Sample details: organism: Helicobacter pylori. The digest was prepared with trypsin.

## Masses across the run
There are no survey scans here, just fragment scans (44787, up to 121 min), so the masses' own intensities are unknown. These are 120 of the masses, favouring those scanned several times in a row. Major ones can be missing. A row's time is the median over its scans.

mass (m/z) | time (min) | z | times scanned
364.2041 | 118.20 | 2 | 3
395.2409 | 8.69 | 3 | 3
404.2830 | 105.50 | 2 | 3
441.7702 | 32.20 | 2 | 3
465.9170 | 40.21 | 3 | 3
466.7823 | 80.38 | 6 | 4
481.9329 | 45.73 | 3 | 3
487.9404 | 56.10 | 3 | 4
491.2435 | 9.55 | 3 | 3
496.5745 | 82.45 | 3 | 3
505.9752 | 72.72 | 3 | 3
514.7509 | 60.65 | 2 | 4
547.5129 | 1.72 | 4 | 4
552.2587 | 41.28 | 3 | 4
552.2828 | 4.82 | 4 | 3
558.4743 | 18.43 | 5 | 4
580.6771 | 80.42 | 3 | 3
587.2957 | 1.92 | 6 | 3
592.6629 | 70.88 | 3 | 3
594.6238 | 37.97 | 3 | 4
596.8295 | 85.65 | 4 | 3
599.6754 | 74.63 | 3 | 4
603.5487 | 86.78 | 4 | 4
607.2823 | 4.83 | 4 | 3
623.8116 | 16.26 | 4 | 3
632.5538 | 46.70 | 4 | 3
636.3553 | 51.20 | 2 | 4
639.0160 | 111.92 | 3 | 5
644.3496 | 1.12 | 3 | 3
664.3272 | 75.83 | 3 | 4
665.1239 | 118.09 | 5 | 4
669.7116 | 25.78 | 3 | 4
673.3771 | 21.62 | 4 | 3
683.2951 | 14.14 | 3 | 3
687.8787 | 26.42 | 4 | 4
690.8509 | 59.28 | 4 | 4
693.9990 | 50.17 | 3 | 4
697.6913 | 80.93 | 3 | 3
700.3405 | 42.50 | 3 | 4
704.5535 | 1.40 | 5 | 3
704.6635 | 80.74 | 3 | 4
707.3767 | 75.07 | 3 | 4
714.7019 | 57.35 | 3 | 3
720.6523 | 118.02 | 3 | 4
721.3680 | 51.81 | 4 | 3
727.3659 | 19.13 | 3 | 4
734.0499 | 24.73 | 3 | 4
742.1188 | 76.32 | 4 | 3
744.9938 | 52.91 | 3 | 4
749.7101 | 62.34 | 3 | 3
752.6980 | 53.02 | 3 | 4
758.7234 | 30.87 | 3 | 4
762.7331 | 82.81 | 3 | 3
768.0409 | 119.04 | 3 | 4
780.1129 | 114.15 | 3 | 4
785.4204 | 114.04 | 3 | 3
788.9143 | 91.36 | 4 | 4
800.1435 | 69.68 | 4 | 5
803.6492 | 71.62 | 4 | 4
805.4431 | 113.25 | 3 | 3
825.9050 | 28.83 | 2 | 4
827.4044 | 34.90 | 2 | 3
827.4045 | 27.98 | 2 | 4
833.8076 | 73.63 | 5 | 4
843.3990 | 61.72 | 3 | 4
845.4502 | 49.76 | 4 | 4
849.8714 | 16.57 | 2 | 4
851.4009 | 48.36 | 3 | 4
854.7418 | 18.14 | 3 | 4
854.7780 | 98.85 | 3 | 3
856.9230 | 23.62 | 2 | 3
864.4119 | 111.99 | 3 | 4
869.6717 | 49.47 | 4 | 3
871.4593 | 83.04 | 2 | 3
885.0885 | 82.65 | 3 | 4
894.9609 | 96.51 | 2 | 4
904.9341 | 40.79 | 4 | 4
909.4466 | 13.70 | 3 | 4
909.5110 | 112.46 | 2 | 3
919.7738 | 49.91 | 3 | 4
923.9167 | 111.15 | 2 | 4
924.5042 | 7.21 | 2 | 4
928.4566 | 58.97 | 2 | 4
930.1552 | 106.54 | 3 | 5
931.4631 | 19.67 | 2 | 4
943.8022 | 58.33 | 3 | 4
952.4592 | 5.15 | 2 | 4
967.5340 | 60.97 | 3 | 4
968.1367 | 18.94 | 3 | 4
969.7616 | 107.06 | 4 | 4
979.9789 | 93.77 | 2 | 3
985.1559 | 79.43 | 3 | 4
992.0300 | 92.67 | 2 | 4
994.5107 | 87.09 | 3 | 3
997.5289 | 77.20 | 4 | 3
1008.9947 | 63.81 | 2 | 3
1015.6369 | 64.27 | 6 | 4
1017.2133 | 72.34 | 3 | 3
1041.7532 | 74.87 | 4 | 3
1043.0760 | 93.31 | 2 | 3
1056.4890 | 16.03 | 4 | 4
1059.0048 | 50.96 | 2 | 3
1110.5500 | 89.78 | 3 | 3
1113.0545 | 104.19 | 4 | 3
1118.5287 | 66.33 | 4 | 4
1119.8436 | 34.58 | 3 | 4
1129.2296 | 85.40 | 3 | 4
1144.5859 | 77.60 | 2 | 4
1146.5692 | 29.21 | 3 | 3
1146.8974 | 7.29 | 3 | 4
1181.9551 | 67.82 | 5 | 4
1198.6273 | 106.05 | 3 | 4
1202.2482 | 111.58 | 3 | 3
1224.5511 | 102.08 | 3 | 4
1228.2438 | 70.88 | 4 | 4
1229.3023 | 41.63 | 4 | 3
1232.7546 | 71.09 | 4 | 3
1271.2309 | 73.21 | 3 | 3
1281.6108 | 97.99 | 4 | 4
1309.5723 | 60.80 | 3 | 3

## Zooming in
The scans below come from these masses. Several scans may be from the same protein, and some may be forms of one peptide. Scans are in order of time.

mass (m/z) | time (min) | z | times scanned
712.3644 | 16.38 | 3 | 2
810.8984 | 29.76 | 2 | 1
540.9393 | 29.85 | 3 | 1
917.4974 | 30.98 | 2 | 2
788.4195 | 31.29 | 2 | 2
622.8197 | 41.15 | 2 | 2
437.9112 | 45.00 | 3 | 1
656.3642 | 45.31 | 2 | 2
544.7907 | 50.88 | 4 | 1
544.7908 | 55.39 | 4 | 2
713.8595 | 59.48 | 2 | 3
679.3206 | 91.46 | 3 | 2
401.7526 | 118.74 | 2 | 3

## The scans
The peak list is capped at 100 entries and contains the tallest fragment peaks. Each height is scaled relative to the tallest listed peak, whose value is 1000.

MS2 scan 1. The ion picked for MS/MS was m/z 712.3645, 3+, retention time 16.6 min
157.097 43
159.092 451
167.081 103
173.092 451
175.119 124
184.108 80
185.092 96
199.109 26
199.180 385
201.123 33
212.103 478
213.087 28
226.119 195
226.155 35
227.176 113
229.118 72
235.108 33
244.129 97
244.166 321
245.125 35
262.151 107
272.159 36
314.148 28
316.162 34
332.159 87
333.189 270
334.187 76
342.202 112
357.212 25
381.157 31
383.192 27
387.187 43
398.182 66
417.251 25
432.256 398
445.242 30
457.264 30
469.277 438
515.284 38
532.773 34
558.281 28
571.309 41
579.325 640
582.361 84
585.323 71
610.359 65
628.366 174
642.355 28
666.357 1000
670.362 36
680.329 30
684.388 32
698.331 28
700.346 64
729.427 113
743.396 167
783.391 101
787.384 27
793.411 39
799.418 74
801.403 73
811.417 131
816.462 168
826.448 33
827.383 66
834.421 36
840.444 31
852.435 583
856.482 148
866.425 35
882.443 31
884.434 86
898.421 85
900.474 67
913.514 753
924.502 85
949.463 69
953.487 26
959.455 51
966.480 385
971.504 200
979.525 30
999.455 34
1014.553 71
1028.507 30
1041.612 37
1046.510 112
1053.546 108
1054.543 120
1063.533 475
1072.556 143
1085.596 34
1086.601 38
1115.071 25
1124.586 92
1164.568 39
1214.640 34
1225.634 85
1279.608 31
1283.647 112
Hits:
#1 TAVDKIDIDTPNWSFVASR [99%]
Protein: Ribonucleoside-diphosphate reductase subunit alpha (nrdA, Q9ZLF9)
Fragment ions: 175.119 = y1; 262.151 = y2; 333.189 = y3; 432.256 = y4; 579.325 = y5; 666.357 = y6; 852.435 = y7; 966.480 = y8; 1063.533 = y9; 1279.608 = y11; 173.092 = b2; 272.159 = b3; 387.187 = b4; 515.284 = b5; 628.366 = b6; 743.396 = b7; 856.482 = b8; 971.504 = b9; 1072.556 = b10; 1283.647 = b12; 245.125 = y2-17; 316.162 = y3-17; 834.421 = y7-18; 1046.510 = y9-17; 610.359 = b6-18; 953.487 = b9-18; 1054.543 = b10-18; 244.166 = a3; 184.108 = internal PN-28; 199.109 = internal TP; 201.123 = internal ID-28; 212.103 = internal PN; 229.118 = internal ID; 235.108 = internal SF; 244.129 = internal DK; 342.202 = internal IDI; 357.212 = internal DKI; 398.182 = internal PNW; 159.092 = imm W

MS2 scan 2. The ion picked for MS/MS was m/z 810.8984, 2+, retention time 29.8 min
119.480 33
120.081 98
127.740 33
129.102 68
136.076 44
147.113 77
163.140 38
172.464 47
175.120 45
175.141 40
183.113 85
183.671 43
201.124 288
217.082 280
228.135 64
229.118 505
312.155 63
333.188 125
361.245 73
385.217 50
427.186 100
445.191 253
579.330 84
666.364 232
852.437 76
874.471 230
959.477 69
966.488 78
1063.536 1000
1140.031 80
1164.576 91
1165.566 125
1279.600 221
Relative to scan 1, the neutral mass is about 514.29 Da lighter. Shared peaks include scan 1's y1, y3, y5, y6, y7, y8, y9 and y11.
Hits:
#1 IDIDTPNWSFVASR [90%]
Protein: Ribonucleoside-diphosphate reductase subunit alpha (nrdA, Q9ZLF9)
Fragment ions: 175.120 = y1; 333.188 = y3; 579.330 = y5; 666.364 = y6; 852.437 = y7; 966.488 = y8; 1063.536 = y9; 1164.576 = y10; 1279.600 = y11; 229.118 = b2; 201.124 = a2; 217.082 = internal DT; 445.191 = internal DIDT; 120.081 = imm F

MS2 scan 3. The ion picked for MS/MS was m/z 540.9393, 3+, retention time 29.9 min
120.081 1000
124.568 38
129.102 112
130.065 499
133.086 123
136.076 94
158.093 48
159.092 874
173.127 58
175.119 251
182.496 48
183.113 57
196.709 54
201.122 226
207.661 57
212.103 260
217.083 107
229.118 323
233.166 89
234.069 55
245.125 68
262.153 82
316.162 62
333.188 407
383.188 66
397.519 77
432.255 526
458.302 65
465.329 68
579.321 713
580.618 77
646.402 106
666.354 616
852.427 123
The same neutral mass as scan 2, at another charge and at about the same time. The peaks in common include that scan's b2, y1, y3, y5, y6 and y7.
Hits:
#1 IDIDTPNWSFVASR [99%]
Protein: Ribonucleoside-diphosphate reductase subunit alpha (nrdA, Q9ZLF9)
Fragment ions: 175.119 = y1; 262.153 = y2; 333.188 = y3; 432.255 = y4; 579.321 = y5; 666.354 = y6; 852.427 = y7; 229.118 = b2; 158.093 = y1-17; 245.125 = y2-17; 316.162 = y3-17; 201.122 = a2; 212.103 = internal PN; 217.083 = internal DT; 120.081 = imm F; 159.092 = imm W

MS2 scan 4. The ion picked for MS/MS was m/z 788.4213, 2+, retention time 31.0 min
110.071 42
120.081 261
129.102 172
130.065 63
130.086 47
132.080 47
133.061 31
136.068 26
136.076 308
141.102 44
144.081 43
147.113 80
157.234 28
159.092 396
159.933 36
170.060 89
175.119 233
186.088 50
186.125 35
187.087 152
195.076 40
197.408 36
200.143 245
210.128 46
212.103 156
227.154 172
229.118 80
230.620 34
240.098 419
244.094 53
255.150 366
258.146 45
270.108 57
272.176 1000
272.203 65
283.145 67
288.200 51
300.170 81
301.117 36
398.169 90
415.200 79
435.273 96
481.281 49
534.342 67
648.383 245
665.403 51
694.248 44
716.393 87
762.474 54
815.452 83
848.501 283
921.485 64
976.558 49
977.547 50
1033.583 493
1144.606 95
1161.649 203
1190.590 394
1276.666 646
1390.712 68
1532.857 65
Hits:
#1 WIDQGQSLNVFLR [50%]
#2 WIDQGQSINVFLR [50%]
The I/L forms fit the peaks equally well.
Protein: Ribonucleoside-diphosphate reductase subunit alpha (nrdA, Q9ZLF9)
Fragment ions (first sequence): 175.119 = y1; 288.200 = y2; 435.273 = y3; 534.342 = y4; 648.383 = y5; 848.501 = y7; 976.558 = y8; 1033.583 = y9; 1161.649 = y10; 1276.666 = y11; 300.170 = b2; 415.200 = b3; 1144.606 = y10-17; 272.176 = a2; 186.088 = internal QG; 229.118 = internal ID; 244.094 = internal DQ; 301.117 = internal DQG; 120.081 = imm F; 159.092 = imm W

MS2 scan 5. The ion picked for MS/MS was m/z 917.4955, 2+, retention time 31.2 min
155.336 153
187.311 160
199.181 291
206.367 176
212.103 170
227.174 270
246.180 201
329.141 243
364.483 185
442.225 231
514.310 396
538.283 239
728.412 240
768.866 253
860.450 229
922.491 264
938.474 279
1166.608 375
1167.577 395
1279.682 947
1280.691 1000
Hits:
#1 LLDNVIDLNFYPNRK [90%]
Protein: Ribonucleoside-diphosphate reductase subunit alpha (nrdA, Q9ZLF9)
Fragment ions: 514.310 = y4; 938.474 = y7; 1166.608 = y9; 1279.682 = y10; 227.174 = b2; 538.283 = b5-17; 199.181 = a2; 212.103 = internal PN; 1280.691 = y10 M+1

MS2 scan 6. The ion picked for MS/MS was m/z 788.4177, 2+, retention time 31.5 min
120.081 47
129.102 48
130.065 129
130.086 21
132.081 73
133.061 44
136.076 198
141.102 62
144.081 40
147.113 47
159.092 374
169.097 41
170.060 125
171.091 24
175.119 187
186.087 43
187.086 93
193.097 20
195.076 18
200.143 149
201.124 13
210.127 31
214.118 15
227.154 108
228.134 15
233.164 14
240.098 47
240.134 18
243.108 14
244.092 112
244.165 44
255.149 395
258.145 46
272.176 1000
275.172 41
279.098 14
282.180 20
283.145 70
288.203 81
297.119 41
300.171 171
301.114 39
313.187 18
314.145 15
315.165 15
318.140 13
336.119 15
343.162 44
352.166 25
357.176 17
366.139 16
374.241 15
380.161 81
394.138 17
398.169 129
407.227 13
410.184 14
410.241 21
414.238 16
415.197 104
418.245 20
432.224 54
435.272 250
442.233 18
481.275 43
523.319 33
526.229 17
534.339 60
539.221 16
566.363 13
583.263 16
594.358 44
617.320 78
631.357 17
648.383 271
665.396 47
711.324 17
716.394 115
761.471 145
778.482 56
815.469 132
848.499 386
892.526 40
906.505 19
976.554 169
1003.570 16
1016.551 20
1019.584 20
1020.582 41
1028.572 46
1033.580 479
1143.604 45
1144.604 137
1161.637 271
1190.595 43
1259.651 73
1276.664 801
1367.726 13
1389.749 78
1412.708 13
Hits:
#1 WIDQGQSLNVFLR [50%]
#2 WIDQGQSINVFLR [50%]
The I/L forms fit the peaks equally well.
Protein: Ribonucleoside-diphosphate reductase subunit alpha (nrdA, Q9ZLF9)
Fragment ions (first sequence): 175.119 = y1; 288.203 = y2; 435.272 = y3; 534.339 = y4; 648.383 = y5; 761.471 = y6; 848.499 = y7; 976.554 = y8; 1033.580 = y9; 1161.637 = y10; 1276.664 = y11; 1389.749 = y12; 300.171 = b2; 415.197 = b3; 418.245 = y3-17; 631.357 = y5-17; 1016.551 = y9-17; 1144.604 = y10-17; 526.229 = b4-17; 272.176 = a2; 186.087 = internal QG; 201.124 = internal SL; 214.118 = internal NV; 228.134 = internal LN; 244.092 = internal DQ; 301.114 = internal DQG; 314.145 = internal QGQ; 315.165 = internal SLN; 357.176 = internal IDQ; 414.238 = internal SLNV; 120.081 = imm F; 159.092 = imm W

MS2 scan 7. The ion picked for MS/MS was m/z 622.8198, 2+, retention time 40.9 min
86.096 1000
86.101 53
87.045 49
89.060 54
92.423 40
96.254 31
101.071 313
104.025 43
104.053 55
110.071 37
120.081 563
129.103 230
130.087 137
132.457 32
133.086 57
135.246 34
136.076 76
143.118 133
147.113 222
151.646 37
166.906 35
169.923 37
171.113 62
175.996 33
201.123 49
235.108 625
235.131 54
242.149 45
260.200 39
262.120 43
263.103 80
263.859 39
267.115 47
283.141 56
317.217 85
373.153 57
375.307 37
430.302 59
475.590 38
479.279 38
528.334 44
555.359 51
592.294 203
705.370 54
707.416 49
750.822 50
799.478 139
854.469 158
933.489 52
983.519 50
Hits:
#1 DFQFNYLGIK [99%]
Protein: Ribonucleoside-diphosphate reductase subunit alpha (nrdA, Q9ZLF9)
Fragment ions: 147.113 = y1; 260.200 = y2; 317.217 = y3; 430.302 = y4; 707.416 = y6; 854.469 = y7; 263.103 = b2; 129.103 = y1-18; 130.087 = y1-17; 373.153 = b3-18; 235.108 = a2; 143.118 = internal LG-28; 171.113 = internal LG; 262.120 = internal FN; 86.096 = imm L/I; 101.071 = imm Q; 120.081 = imm F; 136.076 = imm Y

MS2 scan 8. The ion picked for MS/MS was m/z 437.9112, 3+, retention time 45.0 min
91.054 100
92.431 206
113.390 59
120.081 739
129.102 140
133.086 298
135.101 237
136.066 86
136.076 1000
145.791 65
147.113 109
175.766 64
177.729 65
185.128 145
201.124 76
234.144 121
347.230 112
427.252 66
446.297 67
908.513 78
Hits:
#1 IALEFYEVLSK [99%]
Protein: Ribonucleoside-diphosphate reductase subunit alpha (nrdA, Q9ZLF9)
Fragment ions: 147.113 = y1; 234.144 = y2; 347.230 = y3; 446.297 = y4; 185.128 = b2; 427.252 = b4; 129.102 = y1-18; 201.124 = internal LS; 120.081 = imm F; 136.076 = imm Y

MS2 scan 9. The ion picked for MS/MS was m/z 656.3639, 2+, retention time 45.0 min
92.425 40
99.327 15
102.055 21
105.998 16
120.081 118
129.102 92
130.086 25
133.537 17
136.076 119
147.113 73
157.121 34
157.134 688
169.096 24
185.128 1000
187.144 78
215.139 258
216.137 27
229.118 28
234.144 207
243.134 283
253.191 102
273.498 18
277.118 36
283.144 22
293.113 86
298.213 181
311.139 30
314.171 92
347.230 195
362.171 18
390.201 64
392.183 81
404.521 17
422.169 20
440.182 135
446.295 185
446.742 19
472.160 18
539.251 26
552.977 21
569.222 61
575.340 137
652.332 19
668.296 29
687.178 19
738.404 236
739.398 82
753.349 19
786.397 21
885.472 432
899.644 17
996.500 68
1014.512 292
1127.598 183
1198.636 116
Same neutral mass as scan 8, in a different charge state and at about the same time. Recurring here: scan 8's b2, y1, y2, y3 and y4.
Hits:
#1 IALEFYEVLSK [99%]
Protein: Ribonucleoside-diphosphate reductase subunit alpha (nrdA, Q9ZLF9)
Fragment ions: 147.113 = y1; 234.144 = y2; 347.230 = y3; 446.295 = y4; 575.340 = y5; 738.404 = y6; 885.472 = y7; 1014.512 = y8; 1127.598 = y9; 1198.636 = y10; 185.128 = b2; 298.213 = b3; 129.102 = y1-18; 130.086 = y1-17; 216.137 = y2-18; 996.500 = y8-18; 157.134 = a2; 215.139 = internal LE-28; 229.118 = internal EV; 243.134 = internal LE; 277.118 = internal EF; 283.144 = internal FY-28; 293.113 = internal YE; 311.139 = internal FY; 314.171 = internal ALE; 390.201 = internal LEF; 392.183 = internal YEV; 422.169 = internal EFY-18; 440.182 = internal EFY; 539.251 = internal FYEV; 569.222 = internal EFYE; 102.055 = imm E; 120.081 = imm F; 136.076 = imm Y

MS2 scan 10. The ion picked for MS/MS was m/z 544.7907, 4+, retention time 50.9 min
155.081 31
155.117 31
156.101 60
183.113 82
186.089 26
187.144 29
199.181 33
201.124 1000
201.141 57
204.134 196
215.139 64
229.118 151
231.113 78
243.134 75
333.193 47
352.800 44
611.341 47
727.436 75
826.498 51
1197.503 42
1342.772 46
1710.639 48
Hits: none found

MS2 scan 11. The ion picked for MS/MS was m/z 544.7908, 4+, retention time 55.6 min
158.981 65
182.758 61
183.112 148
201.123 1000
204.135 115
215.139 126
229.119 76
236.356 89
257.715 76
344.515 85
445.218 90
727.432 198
Hits: unidentified

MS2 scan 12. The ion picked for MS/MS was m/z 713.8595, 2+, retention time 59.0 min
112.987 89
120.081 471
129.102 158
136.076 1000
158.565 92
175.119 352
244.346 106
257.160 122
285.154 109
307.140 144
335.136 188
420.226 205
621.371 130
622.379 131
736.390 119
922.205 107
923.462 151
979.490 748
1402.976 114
Hits:
#1 YGGGIGWDFSLVR [90%]
Protein: Ribonucleoside-diphosphate reductase subunit alpha (nrdA, Q9ZLF9)
Fragment ions: 175.119 = y1; 621.371 = y5; 736.390 = y6; 979.490 = y8; 335.136 = b4; 257.160 = y2-17; 307.140 = a4; 285.154 = internal GGGI; 120.081 = imm F; 136.076 = imm Y

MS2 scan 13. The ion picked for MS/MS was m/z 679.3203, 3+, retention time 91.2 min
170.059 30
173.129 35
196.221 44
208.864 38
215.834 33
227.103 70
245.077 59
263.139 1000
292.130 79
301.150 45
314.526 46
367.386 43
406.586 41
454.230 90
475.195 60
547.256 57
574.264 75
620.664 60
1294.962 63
Hits:
#1 YQNSVPEINIDEEEIPF [60%]
Protein: Single-stranded DNA-binding protein (ssb, O25841), if the peptide is right
Fragment ions: 263.139 = y2; 292.130 = b2; 475.195 = b4-18; 574.264 = b5-18; 227.103 = internal PE; 245.077 = internal DE; 301.150 = internal NSV; 454.230 = internal PEIN

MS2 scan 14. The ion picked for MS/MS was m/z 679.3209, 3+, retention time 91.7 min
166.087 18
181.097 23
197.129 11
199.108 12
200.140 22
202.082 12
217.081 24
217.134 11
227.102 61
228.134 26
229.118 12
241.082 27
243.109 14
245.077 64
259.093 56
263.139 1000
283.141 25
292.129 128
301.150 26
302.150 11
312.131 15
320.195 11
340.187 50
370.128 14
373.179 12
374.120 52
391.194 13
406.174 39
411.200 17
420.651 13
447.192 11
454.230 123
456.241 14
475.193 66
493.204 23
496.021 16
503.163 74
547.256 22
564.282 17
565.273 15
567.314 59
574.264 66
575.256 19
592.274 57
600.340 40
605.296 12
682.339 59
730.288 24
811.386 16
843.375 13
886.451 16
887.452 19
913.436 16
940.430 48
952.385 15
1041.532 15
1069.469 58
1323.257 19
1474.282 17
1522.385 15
Hits:
#1 YQNSVPEINIDEEEIPF [90%]
Protein: Single-stranded DNA-binding protein (ssb, O25841)
Fragment ions: 166.087 = y1; 263.139 = y2; 292.129 = b2; 406.174 = b3; 493.204 = b4; 592.274 = b5; 475.193 = b4-18; 574.264 = b5-18; 913.436 = b8-18; 564.282 = a5; 197.129 = internal VP; 199.108 = internal PE-28; 200.140 = internal IN-28; 202.082 = internal NS; 217.081 = internal DE-28; 227.102 = internal PE; 228.134 = internal IN; 229.118 = internal ID; 241.082 = internal EE-18; 243.109 = internal QN; 245.077 = internal DE; 259.093 = internal EE; 283.141 = internal NSV-18; 301.150 = internal NSV; 340.187 = internal PEI; 374.120 = internal DEE; 454.230 = internal PEIN; 503.163 = internal DEEE; 567.314 = internal PEINI; 682.339 = internal PEINID

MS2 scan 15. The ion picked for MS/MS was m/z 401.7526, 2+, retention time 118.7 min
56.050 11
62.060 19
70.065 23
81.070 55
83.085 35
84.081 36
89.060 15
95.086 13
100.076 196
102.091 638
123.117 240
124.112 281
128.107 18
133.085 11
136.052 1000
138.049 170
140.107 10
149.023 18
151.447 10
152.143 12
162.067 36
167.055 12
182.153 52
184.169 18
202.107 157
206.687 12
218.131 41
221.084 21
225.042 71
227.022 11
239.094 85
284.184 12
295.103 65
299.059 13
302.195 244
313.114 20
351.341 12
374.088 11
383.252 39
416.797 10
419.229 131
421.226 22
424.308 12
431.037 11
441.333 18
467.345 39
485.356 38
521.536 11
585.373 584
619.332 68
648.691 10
Hits: no reliable match

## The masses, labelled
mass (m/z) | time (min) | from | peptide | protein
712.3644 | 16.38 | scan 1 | TAVDKIDIDTPNWSFVASR | nrdA
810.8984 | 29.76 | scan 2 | IDIDTPNWSFVASR | nrdA
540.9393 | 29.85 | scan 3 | IDIDTPNWSFVASR | nrdA
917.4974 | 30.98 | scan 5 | LLDNVIDLNFYPNRK | nrdA
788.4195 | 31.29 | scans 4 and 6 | WIDQGQSLNVFLR (I or L uncertain) | nrdA
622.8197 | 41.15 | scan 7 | DFQFNYLGIK | nrdA
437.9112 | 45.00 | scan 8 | IALEFYEVLSK | nrdA
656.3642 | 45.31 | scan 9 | IALEFYEVLSK | nrdA
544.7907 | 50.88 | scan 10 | unknown | -
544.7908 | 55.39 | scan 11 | unknown | -
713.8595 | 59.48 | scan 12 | YGGGIGWDFSLVR | nrdA
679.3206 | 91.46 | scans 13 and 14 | YQNSVPEINIDEEEIPF | ssb
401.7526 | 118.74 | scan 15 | unknown | -

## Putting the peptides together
- Scans 1, 2, 3, 4, 5, 6, 7, 8, 9 and 12: 7 peptides of Ribonucleoside-diphosphate reductase subunit alpha (nrdA, Q9ZLF9). These scans cover residues 62-80, 134-143, 183-193, 241-253, 523-537 and 726-738 of its 788 residues.